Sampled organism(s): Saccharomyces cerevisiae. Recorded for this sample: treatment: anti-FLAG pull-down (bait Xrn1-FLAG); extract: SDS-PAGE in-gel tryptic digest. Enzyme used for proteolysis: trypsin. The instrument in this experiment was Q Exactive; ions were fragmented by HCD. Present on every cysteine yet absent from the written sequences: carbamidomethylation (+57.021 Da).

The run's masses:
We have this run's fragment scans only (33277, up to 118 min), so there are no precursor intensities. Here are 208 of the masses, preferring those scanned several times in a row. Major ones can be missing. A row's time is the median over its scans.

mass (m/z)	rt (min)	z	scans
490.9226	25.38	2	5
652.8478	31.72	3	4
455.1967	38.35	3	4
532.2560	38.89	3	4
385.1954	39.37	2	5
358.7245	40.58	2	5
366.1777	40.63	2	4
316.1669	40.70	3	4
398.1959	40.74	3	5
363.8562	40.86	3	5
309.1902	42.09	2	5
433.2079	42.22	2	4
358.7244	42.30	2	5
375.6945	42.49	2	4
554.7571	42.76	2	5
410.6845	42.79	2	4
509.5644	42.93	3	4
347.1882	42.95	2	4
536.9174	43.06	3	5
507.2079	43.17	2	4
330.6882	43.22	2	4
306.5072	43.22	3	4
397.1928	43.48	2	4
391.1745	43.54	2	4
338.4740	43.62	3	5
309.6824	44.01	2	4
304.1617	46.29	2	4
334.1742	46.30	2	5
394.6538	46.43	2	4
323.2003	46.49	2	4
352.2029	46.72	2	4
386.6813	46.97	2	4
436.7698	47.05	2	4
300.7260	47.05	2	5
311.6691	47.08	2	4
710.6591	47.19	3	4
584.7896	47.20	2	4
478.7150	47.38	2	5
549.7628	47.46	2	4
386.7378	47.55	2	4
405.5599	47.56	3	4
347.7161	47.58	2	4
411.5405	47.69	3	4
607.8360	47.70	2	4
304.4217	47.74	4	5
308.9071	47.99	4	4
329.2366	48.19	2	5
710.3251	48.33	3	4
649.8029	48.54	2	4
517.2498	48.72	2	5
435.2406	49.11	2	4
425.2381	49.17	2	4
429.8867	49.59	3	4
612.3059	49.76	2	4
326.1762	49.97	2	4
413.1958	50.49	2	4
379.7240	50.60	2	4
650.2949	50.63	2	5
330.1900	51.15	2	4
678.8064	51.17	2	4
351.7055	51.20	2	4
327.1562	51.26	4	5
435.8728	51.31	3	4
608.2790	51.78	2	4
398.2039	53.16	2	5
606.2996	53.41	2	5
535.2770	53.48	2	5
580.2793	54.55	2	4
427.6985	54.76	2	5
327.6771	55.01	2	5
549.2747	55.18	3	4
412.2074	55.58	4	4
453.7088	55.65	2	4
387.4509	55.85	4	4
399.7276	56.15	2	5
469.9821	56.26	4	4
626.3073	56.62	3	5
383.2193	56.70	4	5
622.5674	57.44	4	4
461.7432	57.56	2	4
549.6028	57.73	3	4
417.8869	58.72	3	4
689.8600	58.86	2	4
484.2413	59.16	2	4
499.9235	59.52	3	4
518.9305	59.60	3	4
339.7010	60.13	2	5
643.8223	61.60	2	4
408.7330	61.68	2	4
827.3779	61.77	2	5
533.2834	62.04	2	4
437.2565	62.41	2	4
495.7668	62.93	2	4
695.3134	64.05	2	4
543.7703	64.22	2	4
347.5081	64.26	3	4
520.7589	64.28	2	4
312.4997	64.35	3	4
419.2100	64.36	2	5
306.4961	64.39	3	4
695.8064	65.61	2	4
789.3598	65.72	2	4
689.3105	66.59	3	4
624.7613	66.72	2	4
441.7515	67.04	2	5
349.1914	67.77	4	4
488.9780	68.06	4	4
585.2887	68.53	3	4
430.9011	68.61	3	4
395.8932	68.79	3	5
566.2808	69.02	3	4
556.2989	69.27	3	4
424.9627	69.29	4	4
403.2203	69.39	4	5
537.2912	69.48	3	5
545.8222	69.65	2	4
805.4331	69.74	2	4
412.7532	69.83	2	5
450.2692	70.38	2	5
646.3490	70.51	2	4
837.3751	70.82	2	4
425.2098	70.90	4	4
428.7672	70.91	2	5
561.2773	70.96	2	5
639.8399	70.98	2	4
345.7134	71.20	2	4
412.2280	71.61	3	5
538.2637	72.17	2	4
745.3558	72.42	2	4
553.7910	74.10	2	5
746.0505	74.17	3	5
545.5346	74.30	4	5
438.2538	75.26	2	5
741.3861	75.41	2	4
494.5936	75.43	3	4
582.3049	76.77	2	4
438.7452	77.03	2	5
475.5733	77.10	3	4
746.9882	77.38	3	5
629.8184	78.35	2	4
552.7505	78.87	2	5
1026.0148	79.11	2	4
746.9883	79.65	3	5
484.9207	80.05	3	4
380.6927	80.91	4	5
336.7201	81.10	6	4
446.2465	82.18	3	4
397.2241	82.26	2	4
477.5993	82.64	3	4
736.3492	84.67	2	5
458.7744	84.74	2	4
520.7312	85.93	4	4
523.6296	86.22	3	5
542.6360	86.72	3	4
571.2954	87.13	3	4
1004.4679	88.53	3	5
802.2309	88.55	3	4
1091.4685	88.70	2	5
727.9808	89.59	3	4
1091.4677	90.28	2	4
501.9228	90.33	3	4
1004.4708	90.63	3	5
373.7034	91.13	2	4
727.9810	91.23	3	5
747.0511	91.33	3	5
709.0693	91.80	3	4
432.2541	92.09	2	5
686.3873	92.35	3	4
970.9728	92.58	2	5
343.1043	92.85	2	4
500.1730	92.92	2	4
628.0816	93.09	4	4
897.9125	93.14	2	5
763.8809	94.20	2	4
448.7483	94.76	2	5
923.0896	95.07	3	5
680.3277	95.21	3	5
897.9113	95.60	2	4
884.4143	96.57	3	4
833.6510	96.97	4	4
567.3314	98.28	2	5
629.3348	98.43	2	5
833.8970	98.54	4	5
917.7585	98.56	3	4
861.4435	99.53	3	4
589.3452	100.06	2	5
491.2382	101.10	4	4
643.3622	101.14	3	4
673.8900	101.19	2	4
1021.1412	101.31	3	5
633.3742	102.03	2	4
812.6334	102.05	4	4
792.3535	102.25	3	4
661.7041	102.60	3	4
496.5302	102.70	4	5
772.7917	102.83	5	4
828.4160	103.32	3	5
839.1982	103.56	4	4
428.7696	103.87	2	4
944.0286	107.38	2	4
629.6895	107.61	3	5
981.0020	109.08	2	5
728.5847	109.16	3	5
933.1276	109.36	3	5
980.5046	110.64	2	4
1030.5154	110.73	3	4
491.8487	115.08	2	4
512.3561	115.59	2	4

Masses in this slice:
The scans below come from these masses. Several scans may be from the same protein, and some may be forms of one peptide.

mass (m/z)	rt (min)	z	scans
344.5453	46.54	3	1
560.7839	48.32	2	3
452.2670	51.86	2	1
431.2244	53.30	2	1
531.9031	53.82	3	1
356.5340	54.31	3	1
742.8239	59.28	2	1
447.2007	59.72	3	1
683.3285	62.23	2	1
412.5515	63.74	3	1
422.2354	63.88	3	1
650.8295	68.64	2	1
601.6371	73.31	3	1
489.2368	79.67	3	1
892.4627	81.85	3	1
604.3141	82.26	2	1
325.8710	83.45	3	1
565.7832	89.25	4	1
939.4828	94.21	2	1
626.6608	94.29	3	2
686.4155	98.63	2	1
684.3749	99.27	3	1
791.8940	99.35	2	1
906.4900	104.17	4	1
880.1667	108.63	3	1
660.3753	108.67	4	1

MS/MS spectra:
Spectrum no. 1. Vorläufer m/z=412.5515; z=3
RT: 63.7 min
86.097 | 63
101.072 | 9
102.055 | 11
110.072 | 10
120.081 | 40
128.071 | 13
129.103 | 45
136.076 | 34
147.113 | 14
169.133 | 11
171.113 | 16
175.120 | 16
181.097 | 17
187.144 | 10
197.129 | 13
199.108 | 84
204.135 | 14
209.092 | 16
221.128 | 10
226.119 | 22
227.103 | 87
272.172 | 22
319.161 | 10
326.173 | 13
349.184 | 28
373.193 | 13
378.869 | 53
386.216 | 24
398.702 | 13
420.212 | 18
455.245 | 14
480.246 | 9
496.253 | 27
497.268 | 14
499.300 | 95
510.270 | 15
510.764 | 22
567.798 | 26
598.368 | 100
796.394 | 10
Peptide: TPQIGDKFSSR (99%)
Protein: DNA-directed RNA polymerase I subunit RPA135 (RPA135, P22138)
Peak annotations:
y1	175.12
y3	349.18
y4	496.25
y7	796.39
y7²⁺	398.70
y8²⁺	455.25
y10²⁺	567.80
y10³⁺	378.87
b2	199.11
b5	497.27
y9-H2O²⁺	510.27
y9-NH3²⁺	510.76
b2-H2O	181.10
b5-NH3	480.25
a2	171.11
imm. L/I	86.10
imm. Q	101.07
imm. F	120.08

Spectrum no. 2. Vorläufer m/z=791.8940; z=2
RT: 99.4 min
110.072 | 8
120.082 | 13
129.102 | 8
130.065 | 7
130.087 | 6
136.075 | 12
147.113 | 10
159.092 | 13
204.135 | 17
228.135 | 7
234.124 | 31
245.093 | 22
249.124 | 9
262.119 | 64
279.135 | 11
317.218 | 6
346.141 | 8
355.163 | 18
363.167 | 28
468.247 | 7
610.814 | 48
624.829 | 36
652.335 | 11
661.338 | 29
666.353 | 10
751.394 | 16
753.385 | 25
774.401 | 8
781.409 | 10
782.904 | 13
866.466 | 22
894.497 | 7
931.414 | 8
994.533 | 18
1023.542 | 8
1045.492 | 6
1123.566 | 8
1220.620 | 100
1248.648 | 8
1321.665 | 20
Peptide: no confident match

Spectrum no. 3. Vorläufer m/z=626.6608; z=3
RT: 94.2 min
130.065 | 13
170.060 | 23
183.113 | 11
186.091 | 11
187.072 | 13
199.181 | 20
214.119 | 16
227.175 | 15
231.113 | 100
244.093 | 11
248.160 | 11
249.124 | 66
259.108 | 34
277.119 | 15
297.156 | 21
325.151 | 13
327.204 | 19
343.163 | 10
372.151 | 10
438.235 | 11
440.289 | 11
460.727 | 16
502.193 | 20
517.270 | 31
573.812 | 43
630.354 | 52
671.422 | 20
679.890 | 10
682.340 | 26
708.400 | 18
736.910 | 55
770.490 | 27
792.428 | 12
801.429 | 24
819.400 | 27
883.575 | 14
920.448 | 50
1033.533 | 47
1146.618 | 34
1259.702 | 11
Peptide: EFEGGVIIITHSAEFTK (99%)
Protein: Elongation factor 3A (YEF3, P16521)
Peak annotations:
y2	248.16
y6	682.34
y7	819.40
y8	920.45
y8²⁺	460.73
y9	1033.53
y9²⁺	517.27
y10	1146.62
y10²⁺	573.81
y11	1259.70
y11²⁺	630.35
y12²⁺	679.89
y13²⁺	708.40
y14²⁺	736.91
y15²⁺	801.43
b2	277.12
y15-H2O²⁺	792.43
b2-H2O	259.11
b5-H2O	502.19
a2	249.12
int EG	187.07
int II-CO	199.18
int GGV	214.12
int II	227.18
int EGG	244.09
int GGVI	327.20
int EGGV	343.16

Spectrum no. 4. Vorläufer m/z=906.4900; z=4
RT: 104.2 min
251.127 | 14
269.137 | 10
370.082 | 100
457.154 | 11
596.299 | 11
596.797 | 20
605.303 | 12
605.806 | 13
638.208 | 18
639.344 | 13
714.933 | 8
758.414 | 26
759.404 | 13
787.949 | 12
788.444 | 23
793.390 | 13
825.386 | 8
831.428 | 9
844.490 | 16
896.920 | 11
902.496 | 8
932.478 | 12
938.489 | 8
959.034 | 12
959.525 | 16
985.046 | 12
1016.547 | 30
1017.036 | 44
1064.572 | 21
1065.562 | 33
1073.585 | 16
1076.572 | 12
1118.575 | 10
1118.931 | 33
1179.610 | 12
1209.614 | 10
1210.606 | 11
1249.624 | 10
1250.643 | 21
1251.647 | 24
Peptide: unknown

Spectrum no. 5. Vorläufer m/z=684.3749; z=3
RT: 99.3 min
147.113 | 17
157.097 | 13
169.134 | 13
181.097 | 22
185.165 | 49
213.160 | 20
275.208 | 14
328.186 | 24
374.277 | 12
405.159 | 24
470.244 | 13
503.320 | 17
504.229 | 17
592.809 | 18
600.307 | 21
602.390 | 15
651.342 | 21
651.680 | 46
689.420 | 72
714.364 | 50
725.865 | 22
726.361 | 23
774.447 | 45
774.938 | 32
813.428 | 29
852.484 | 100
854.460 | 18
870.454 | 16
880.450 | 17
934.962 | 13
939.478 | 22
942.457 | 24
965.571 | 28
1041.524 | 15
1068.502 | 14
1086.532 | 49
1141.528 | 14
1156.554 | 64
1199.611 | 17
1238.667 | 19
Peptide: VPFCPLVGSELYSVEVKK (90%)
Protein: RuvB-like protein 1 (RVB1, Q03940)
Peak annotations:
y1	147.11
y2	275.21
y3	374.28
y4	503.32
y5	602.39
y6	689.42
y7	852.48
y8	965.57
y11	1238.67
y14²⁺	774.45
y15²⁺	854.46
y17³⁺	651.34
b4	504.23
b6	714.36
b7	813.43
b8	870.45
b10	1086.53
b11	1199.61
b9-H2O	939.48
a2	169.13
int VG	157.10
int LV-CO	185.17
int LV	213.16
int VEV	328.19
int PFC	405.16
int CPLV	470.24
y17³⁺ 13C	651.68

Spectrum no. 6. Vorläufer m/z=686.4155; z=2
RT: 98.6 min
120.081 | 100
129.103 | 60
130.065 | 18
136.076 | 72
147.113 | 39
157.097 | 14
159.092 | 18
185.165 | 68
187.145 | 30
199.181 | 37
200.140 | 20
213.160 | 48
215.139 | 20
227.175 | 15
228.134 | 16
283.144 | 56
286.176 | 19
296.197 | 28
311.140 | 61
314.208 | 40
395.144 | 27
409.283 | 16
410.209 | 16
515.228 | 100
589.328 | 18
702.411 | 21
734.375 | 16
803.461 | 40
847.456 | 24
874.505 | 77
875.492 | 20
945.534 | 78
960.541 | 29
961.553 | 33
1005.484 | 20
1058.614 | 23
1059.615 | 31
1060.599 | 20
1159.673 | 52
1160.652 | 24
Peptide: LVTLAATLNNITK (99%)
Protein: ATP-dependent RNA helicase DBP7 (DBP7, P36120)
Peak annotations:
y1	147.11
y5	589.33
y6	702.41
y7	803.46
y8	874.51
y9	945.53
y10	1058.61
y11	1159.67
b2	213.16
b3	314.21
y1-H2O	129.10
b3-H2O	296.20
b4-H2O	409.28
a2	185.17
int TLA	286.18
y10 13C	1059.62

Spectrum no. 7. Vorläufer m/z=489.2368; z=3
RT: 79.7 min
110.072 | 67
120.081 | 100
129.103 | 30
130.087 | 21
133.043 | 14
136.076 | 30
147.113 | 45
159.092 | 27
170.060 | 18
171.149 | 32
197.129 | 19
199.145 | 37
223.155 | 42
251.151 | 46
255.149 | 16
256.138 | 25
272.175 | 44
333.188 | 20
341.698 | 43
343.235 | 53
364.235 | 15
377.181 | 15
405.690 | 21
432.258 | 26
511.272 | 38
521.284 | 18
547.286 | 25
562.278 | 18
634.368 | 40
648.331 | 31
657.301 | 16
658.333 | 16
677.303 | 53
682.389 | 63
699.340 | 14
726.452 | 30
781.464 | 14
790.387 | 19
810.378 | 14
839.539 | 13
Peptide: HLIM[Oxidation]FCTDVASR (99%)
Protein: ATP-dependent RNA helicase DBP7 (DBP7, P36120)
Peak annotations:
y3	333.19
y4	432.26
y5	547.29
y6	648.33
b2	251.15
b3	364.24
b4	511.27
b4²⁺	256.14
b5	658.33
a2	223.16
imm. H	110.07
imm. F	120.08
imm. C(cam)	133.04
Likely co-fragmented peptide: HINVGIPVK (2+), giving y1 147.11, y3 343.24, b5 521.28, b6 634.37, y7 726.45, y8 839.54

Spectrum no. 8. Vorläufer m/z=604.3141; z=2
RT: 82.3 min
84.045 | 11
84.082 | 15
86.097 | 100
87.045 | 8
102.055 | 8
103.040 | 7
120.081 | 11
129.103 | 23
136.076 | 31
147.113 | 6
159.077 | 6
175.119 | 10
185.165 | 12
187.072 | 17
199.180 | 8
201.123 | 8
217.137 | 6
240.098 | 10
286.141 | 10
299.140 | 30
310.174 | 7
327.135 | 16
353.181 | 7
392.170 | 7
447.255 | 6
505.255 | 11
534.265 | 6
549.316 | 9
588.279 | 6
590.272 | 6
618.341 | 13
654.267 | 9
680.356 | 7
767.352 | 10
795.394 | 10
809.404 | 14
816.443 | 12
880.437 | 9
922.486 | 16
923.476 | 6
Peptide: GEVLEQLEYK (99%)
Protein: Phosphatidylinositol 4,5-bisphosphate 5-phosphatase INP51 (INP51, P40559)
Peak annotations:
y1	147.11
y2	310.17
y5	680.36
y6	809.40
y7	922.49
b2	187.07
b3	286.14
y1-H2O	129.10
b8-H2O	880.44
a2	159.08
imm. E-H2O	84.05
imm. K-NH3	84.08
imm. L/I	86.10
imm. E	102.06
imm. Y	136.08

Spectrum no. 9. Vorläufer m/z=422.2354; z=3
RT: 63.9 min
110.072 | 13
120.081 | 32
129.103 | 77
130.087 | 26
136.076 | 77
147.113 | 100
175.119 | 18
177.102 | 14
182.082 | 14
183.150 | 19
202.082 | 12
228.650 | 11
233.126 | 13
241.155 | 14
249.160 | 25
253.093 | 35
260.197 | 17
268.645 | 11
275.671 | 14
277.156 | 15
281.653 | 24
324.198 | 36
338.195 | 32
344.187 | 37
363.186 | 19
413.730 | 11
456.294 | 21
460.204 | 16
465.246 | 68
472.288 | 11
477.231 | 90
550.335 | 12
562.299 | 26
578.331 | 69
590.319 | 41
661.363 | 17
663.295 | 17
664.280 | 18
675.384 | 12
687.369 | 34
Peptide: IVHDIPINSEK (99%)
Protein: ATP-dependent RNA helicase DBP7 (DBP7, P36120)
Peak annotations:
y1	147.11
y3	363.19
y4	477.23
y5	590.32
y6	687.37
y6²⁺	344.19
b4	465.25
b4²⁺	233.13
b5	578.33
b6	675.38
b6²⁺	338.20
y1-H2O	129.10
y1-NH3	130.09
y4-NH3	460.20
a5	550.34
int NS	202.08
int HD	253.09
imm. H	110.07

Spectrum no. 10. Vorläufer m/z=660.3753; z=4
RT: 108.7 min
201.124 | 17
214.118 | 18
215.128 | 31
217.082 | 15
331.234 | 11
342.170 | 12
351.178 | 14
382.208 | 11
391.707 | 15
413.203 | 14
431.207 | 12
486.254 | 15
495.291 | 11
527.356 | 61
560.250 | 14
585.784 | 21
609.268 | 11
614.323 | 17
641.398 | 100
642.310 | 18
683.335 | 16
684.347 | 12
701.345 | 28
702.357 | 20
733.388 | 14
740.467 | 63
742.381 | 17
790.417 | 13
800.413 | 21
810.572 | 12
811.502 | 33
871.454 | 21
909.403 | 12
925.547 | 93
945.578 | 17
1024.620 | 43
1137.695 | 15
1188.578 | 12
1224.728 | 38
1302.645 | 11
Peptide: DKEIQSVASETLISIVNAVNPVAIK (99%)
Protein: Elongation factor 3A (YEF3, P16521)
Peak annotations:
y3	331.23
y5	527.36
y6	641.40
y7	740.47
y8	811.50
y9	925.55
y10	1024.62
y11	1137.70
y12	1224.73
b4	486.25
b5	614.32
b6	701.35
b6²⁺	351.18
b7	800.41
b8	871.45
b11	1188.58
b6-H2O	683.34
b6-H2O²⁺	342.17
b7-H2O²⁺	391.71
b11-H2O²⁺	585.78
b14-H2O²⁺	742.38
int IS	201.12
int VN	214.12
int SE	217.08
int AVNP	382.21

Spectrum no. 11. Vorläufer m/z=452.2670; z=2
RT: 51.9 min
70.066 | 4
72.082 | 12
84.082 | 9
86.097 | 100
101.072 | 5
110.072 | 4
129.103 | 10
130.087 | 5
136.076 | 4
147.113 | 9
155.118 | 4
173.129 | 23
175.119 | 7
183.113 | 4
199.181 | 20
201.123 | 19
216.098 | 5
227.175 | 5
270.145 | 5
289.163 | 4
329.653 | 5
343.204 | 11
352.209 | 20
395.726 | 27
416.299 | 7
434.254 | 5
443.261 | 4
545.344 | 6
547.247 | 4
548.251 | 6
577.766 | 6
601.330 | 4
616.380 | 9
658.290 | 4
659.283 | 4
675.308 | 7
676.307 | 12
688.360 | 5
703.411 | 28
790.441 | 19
Peptide: LSSAELRK (99%)
Protein: Elongation factor 3A (YEF3, P16521) (or a close relative)
Peak annotations:
y1	147.11
y3	416.30
y4	545.34
y5	616.38
y6	703.41
y6²⁺	352.21
y7	790.44
y7²⁺	395.73
b2	201.12
y1-H2O	129.10
y1-NH3	130.09
y6-H2O²⁺	343.20
b2-H2O	183.11
b3-H2O	270.15
a2	173.13
precursor-H2O²⁺	443.26
imm. K-NH3	84.08
imm. L/I	86.10

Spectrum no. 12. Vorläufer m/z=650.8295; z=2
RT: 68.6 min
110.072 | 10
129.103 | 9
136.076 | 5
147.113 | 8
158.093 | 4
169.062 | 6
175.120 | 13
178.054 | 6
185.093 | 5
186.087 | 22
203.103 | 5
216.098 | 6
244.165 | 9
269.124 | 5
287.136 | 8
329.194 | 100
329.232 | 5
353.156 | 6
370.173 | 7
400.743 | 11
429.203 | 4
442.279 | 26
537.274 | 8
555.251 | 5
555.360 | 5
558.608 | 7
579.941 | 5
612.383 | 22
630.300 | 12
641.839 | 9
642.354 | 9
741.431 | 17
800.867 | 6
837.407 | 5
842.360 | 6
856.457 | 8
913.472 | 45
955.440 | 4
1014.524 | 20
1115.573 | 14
Peptide: ANTTGDEGIIPGR (99%)
Protein: ATP-dependent RNA helicase DBP7 (DBP7, P36120)
Peak annotations:
y1	175.12
y3	329.19
y4	442.28
y5	555.36
y6	612.38
y7	741.43
y8	856.46
y9	913.47
y10	1014.52
y11	1115.57
b2	186.09
b3	287.14
b2-NH3	169.06
b3-H2O	269.12
b4-H2O	370.17
b9-NH3	842.36
b10-NH3	955.44
a2	158.09
int TT-H2O	185.09
int TT	203.10
int NT	216.10

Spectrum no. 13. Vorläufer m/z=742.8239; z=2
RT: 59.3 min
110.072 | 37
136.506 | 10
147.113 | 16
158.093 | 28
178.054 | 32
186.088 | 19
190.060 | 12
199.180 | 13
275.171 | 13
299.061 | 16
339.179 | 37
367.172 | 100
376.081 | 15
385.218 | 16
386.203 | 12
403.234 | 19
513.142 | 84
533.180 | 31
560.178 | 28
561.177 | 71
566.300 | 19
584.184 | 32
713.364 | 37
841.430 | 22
Peptide: unknown

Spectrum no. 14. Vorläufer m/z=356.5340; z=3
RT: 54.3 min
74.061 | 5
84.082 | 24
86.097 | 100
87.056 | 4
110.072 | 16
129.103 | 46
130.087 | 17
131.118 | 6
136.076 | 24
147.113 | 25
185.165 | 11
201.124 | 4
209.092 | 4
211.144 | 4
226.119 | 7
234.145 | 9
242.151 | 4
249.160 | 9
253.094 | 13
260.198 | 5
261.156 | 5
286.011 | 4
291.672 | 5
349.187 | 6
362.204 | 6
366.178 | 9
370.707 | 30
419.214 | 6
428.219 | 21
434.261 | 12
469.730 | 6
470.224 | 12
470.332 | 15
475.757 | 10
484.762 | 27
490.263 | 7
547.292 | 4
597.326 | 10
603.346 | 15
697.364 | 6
Peptide: VLDHLQNTK (99%)
Protein: ATP-dependent RNA helicase DBP7 (DBP7, P36120)
Peak annotations:
y1	147.11
y1²⁺	74.06
y3	362.20
y4	490.26
y5	603.35
y6²⁺	370.71
y7²⁺	428.22
y8²⁺	484.76
y1-H2O	129.10
y1-NH3	130.09
y7-H2O²⁺	419.21
y8-H2O²⁺	475.76
a2	185.17
int LQ	242.15
int DH	253.09
int LDH	366.18
imm. K-NH3	84.08
imm. L/I	86.10
imm. N	87.06
imm. H	110.07

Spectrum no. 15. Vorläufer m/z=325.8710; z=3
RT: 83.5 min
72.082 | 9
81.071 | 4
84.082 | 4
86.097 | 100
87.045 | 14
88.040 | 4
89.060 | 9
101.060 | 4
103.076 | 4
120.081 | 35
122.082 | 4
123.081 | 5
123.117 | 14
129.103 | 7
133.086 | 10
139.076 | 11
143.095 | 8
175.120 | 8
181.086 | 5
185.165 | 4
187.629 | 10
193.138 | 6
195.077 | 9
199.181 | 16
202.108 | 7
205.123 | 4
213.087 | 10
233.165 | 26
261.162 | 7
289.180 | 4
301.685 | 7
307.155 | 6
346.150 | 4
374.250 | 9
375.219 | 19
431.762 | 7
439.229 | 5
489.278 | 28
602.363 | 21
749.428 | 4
Peptide: LLFLDAKR (99%)
Protein: RuvB-like protein 1 (RVB1, Q03940)
Peak annotations:
y1	175.12
y3²⁺	187.63
y4	489.28
y5²⁺	301.69
y6	749.43
y6²⁺	375.22
y7²⁺	431.76
b3	374.25
b5	602.36
a2	199.18
int LF-CO	233.17
int LF	261.16
imm. K-NH3	84.08
imm. L/I	86.10
imm. D	88.04
imm. F	120.08

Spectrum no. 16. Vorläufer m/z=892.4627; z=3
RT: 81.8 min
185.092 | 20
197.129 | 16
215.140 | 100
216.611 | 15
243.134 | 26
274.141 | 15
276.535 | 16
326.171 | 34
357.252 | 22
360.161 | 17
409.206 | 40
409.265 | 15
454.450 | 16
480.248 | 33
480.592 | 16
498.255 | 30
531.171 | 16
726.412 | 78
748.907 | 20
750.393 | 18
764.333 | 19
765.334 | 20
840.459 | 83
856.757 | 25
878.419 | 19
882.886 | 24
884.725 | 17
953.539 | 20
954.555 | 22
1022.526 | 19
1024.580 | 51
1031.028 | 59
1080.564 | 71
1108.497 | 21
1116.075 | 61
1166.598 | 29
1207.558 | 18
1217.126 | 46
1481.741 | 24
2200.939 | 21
Peptide: EITTAVNTNIHDENVAINPSNAPLK (90%)
Protein: ATP-dependent RNA helicase DBP7 (DBP7, P36120)
Peak annotations:
y3	357.25
y7	726.41
y8	840.46
y9	953.54
y10	1024.58
y14	1481.74
y19²⁺	1031.03
y20²⁺	1080.56
y21²⁺	1116.08
y22²⁺	1166.60
y23²⁺	1217.13
b2	243.13
y19-NH3²⁺	1022.53
b3-H2O	326.17
b5-H2O	498.26
a2	215.14
int PS	185.09
int TTA	274.14

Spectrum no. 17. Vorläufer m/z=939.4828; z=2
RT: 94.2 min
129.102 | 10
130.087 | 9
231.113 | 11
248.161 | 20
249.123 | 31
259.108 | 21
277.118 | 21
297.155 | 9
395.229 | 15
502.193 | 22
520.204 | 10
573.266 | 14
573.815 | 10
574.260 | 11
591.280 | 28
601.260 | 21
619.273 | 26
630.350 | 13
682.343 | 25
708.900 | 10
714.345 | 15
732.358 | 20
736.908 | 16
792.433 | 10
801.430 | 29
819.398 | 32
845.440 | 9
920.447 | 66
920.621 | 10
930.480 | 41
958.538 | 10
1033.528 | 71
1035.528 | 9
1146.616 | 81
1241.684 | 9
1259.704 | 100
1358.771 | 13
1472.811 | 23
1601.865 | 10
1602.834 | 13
Same neutral mass as scan 3, in a different charge state and at about the same time. Shared peaks include scan 3's y8, y9, y10, y10²⁺, y11, y11²⁺, y14²⁺ and y15²⁺.
Peptide: EFEGGVIIITHSAEFTK (90%)
Protein: Elongation factor 3A (YEF3, P16521)
Peak annotations:
y2	248.16
y3	395.23
y6	682.34
y7	819.40
y8	920.45
y9	1033.53
y10	1146.62
y10²⁺	573.82
y11	1259.70
y11²⁺	630.35
y12	1358.77
y14	1472.81
y14²⁺	736.91
y15	1601.87
y15²⁺	801.43
b2	277.12
b5	520.20
b6	619.27
b7	732.36
b8	845.44
y1-H2O	129.10
y1-NH3	130.09
y11-H2O	1241.68
y15-H2O²⁺	792.43
b2-H2O	259.11
b5-H2O	502.19
b6-H2O	601.26
b7-H2O	714.35
a2	249.12
a6	591.28
precursor-H2O²⁺	930.48

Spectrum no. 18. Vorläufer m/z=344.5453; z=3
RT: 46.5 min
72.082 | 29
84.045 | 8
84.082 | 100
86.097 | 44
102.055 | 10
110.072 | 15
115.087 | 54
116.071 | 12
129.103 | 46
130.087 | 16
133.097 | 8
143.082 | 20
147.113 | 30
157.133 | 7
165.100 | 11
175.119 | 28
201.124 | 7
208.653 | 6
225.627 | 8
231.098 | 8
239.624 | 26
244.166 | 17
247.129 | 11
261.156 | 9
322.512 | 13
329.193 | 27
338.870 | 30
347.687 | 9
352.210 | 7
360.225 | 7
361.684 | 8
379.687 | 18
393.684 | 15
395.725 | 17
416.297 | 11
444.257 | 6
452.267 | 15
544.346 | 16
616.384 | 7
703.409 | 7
Against scan 11, the neutral mass is about 128.09 Da heavier. The peaks in common include scan 11's y1, y3, y5, y6, y6²⁺ and y7²⁺.
Peptide: KLSSAELRK (99%)
Protein: Elongation factor 3A (YEF3, P16521) (or a close relative)
Peak annotations:
y1	147.11
y3	416.30
y3²⁺	208.65
y5	616.38
y6	703.41
y6²⁺	352.21
y7²⁺	395.73
y8²⁺	452.27
y1-H2O	129.10
y1-NH3	130.09
precursor-NH3³⁺	338.87
imm. E-H2O	84.05
imm. K-NH3	84.08
imm. L/I	86.10
imm. E	102.06

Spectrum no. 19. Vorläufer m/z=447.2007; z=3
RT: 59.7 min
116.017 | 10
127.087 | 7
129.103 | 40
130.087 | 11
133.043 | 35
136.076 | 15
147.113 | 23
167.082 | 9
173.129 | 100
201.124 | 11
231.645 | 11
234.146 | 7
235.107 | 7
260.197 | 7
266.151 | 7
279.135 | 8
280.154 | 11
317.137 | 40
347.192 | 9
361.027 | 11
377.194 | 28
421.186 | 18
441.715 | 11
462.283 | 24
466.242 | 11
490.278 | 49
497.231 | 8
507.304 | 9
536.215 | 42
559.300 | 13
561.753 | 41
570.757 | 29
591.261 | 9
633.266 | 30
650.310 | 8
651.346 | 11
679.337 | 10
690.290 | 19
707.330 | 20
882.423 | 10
Peptide: RYGICGPN[Deamidated]GCGK (99%)
Protein: Elongation factor 3A (YEF3, P16521)
Peak annotations:
y1	147.11
y4	421.19
y5	536.22
y6	633.27
y6²⁺	317.14
y7	690.29
b3	377.19
b4	490.28
b5	650.31
b6	707.33
y1-H2O	129.10
y1-NH3	130.09
a4	462.28
a6	679.34
imm. C(cam)	133.04
imm. Y	136.08

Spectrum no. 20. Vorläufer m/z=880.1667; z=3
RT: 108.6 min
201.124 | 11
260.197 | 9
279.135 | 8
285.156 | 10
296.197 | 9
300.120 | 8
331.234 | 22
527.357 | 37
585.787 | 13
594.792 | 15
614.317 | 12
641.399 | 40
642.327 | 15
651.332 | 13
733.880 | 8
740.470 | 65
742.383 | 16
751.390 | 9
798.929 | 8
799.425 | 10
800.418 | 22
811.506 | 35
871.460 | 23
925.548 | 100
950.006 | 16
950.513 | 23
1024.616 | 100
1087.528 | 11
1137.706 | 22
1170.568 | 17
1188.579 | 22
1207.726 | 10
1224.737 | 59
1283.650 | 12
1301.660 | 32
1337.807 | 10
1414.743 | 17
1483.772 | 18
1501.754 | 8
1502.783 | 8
The same neutral mass as scan 10, in a different charge state and at about the same time. Recurring here: that scan's y5, y6, y7, y8, y9, y10, y11 and y12.
Peptide: DKEIQSVASETLISIVNAVNPVAIK (90%)
Protein: Elongation factor 3A (YEF3, P16521)
Peak annotations:
y2	260.20
y3	331.23
y5	527.36
y6	641.40
y7	740.47
y8	811.51
y9	925.55
y10	1024.62
y11	1137.71
y12	1224.74
y13	1337.81
b5	614.32
b7	800.42
b8	871.46
b10	1087.53
b11	1188.58
b11²⁺	594.79
b12	1301.66
b12²⁺	651.33
b13	1414.74
b14	1501.75
b14²⁺	751.39
b18²⁺	950.01
y12-NH3	1207.73
b11-H2O	1170.57
b11-H2O²⁺	585.79
b12-H2O	1283.65
b12-H2O²⁺	642.33
b14-H2O	1483.77
b14-H2O²⁺	742.38
b15-H2O²⁺	798.93
b15-NH3²⁺	799.43
int IS	201.12
int VNA	285.16
b18²⁺ 13C	950.51

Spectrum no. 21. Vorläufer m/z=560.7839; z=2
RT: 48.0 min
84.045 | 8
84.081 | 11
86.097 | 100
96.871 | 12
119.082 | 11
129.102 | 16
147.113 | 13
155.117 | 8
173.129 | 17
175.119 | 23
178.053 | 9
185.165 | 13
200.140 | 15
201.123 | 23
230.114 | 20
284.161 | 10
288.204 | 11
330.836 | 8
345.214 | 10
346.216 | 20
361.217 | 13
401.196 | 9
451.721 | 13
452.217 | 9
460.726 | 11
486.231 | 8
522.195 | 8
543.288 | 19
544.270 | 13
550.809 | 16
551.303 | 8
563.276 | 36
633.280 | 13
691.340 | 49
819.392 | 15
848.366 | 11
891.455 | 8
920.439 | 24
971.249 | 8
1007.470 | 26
Peptide: ISTQQSDVSR (99%)
Protein: DNA-directed RNA polymerase I subunit RPA135 (RPA135, P22138)
Peak annotations:
y1	175.12
y3	361.22
y5	563.28
y6	691.34
y7	819.39
y8	920.44
y8²⁺	460.73
y9	1007.47
b2	201.12
y7-H2O²⁺	401.20
y8-H2O²⁺	451.72
b3-H2O	284.16
a2	173.13
int TQ	230.11
imm. Q-NH3	84.05
imm. L/I	86.10

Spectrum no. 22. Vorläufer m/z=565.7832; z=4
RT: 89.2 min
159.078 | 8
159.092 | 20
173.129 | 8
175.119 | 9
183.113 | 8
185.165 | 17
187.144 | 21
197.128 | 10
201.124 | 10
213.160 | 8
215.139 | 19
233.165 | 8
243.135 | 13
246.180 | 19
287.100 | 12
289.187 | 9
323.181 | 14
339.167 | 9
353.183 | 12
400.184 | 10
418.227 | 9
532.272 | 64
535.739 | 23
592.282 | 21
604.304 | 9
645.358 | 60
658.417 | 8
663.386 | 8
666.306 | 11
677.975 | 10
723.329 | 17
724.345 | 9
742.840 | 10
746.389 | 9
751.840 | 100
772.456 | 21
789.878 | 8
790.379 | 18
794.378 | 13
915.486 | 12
Peptide: ALCHTSDREIFDGIIGNDVK (90%)
Protein: DNA-directed RNA polymerase I subunit RPA135 (RPA135, P22138)
Peak annotations:
y2	246.18
y5	532.27
y6	645.36
y6²⁺	323.18
b9²⁺	535.74
b10²⁺	592.28
b12²⁺	723.33
b13²⁺	751.84
b13-H2O²⁺	742.84
int EI-CO	215.14
int EI	243.14
int GND	287.10
int IGND	400.18

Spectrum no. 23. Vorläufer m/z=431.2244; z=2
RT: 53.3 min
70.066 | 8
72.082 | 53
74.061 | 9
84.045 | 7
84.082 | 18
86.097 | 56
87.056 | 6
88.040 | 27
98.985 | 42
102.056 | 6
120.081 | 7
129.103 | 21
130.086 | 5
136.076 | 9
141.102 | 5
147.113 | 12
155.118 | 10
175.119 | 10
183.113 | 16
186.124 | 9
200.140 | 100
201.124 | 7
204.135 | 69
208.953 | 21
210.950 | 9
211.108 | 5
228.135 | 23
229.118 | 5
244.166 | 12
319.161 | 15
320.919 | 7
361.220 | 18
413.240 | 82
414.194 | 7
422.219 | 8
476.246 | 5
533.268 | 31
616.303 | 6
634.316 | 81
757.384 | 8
Peptide: NLTGDSVR (99%)
Protein: ATP-dependent RNA helicase DBP7 (DBP7, P36120)
Peak annotations:
y1	175.12
y3	361.22
y4	476.25
y5	533.27
y6	634.32
b2	228.14
y6-H2O	616.30
b2-NH3	211.11
a1	87.06
a2	200.14
precursor-H2O²⁺	422.22
imm. V	72.08
imm. T	74.06
imm. L/I	86.10
imm. D	88.04

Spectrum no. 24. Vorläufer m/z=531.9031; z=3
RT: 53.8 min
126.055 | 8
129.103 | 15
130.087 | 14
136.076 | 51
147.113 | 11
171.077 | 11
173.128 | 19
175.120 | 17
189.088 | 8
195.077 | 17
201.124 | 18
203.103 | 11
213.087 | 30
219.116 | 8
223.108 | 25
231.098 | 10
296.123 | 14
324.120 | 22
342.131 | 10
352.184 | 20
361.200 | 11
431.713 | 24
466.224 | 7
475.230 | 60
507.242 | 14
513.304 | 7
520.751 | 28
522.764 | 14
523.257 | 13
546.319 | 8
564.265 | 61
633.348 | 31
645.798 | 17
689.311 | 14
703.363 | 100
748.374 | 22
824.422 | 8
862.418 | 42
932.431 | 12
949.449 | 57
Peptide: ESSYSSEEQEKYK (99%)
Protein: ATP-dependent RNA helicase DBP7 (DBP7, P36120)
Peak annotations:
y1	147.11
y6	824.42
y8²⁺	520.75
y9²⁺	564.27
y10²⁺	645.80
y11²⁺	689.31
y1-H2O	129.10
y1-NH3	130.09
a2	189.09
imm. Y	136.08

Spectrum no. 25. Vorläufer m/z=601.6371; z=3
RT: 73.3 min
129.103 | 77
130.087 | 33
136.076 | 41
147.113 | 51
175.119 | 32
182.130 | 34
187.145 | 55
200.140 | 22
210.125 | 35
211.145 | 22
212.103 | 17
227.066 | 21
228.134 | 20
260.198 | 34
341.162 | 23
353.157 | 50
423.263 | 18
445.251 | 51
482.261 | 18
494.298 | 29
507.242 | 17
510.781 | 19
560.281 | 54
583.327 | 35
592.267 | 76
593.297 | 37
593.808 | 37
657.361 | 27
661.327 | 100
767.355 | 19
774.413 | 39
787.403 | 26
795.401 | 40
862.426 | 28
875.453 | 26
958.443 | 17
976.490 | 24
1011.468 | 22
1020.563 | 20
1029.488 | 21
Peptide: LVHM[Oxidation]LCSATLTDGVNR (90%)
Protein: ATP-dependent RNA helicase DBP7 (DBP7, P36120)
Peak annotations:
y1	175.12
y4	445.25
y5	560.28
y6	661.33
y7	774.41
y8	875.45
b9	1029.49
b9-H2O	1011.47

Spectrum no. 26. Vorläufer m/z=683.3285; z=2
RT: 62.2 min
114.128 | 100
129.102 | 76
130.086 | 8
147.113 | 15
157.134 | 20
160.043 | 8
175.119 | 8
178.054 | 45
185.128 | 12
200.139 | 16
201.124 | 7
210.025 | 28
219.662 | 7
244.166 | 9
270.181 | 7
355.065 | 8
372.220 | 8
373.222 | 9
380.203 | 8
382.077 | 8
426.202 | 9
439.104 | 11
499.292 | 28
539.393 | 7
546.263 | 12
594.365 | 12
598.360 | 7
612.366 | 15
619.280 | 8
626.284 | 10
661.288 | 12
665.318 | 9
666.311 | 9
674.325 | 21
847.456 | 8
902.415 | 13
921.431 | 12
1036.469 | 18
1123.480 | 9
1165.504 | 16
Peptide: AKEDFIDQENR picked at isotope +1 (99%)
Protein: Protein SQS1 (SQS1, P53866)
Peak annotations:
y1	175.12
y4	546.26
y5	661.29
y8	1036.47
y9	1165.50
b2	200.14
b4-H2O	426.20

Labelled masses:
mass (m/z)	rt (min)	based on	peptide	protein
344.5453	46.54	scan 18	KLSSAELRK	YEF3 (or a close relative)
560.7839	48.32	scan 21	ISTQQSDVSR	RPA135
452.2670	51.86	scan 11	LSSAELRK	YEF3 (or a close relative)
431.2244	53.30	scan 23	NLTGDSVR	DBP7
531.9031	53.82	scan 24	ESSYSSEEQEKYK	DBP7
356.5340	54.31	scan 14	VLDHLQNTK	DBP7
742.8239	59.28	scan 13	unknown	-
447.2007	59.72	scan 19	RYGICGPN[Deamidated]GCGK	YEF3
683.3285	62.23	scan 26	AKEDFIDQENR picked at isotope +1	SQS1
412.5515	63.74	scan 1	TPQIGDKFSSR	RPA135
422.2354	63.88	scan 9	IVHDIPINSEK	DBP7
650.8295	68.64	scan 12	ANTTGDEGIIPGR	DBP7
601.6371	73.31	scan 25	LVHM[Oxidation]LCSATLTDGVNR	DBP7
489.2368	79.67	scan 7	HLIM[Oxidation]FCTDVASR	DBP7
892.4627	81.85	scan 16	EITTAVNTNIHDENVAINPSNAPLK	DBP7
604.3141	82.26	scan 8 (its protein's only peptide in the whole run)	GEVLEQLEYK	INP51 (rests on one peptide)
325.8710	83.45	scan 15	LLFLDAKR	RVB1
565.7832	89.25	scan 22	ALCHTSDREIFDGIIGNDVK	RPA135
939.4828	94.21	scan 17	EFEGGVIIITHSAEFTK	YEF3
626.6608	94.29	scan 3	EFEGGVIIITHSAEFTK	YEF3
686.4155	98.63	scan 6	LVTLAATLNNITK	DBP7
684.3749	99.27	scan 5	VPFCPLVGSELYSVEVKK	RVB1
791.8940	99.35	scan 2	unknown	-
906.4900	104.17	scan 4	unknown	-
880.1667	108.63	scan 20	DKEIQSVASETLISIVNAVNPVAIK	YEF3
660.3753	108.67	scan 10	DKEIQSVASETLISIVNAVNPVAIK	YEF3

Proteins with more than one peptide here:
- Scans 1, 21 and 22: 3 peptides of DNA-directed RNA polymerase I subunit RPA135 (RPA135, P22138). These scans cover residues 279-298, 551-560 and 910-920 of its 1203 residues.
- Scans 3, 10, 11, 17, 18, 19 and 20: 5 peptides of Elongation factor 3A (YEF3, P16521). These scans cover residues 103-127, 458-469, 941-957 and 1013-1021 of its 1044 residues. 2 of the peptides could also come from a close relative.
- Scans 5 and 15: 2 peptides of RuvB-like protein 1 (RVB1, Q03940). These scans cover residues 100-117 and 444-451 of its 463 residues.
- Scans 6, 7, 9, 12, 14, 16, 23, 24 and 25: 9 peptides of ATP-dependent RNA helicase DBP7 (DBP7, P36120). These scans cover residues 54-66, 77-89, 117-141, 283-291, 327-337, 345-360, 403-415, 455-462 and 514-525 of its 742 residues.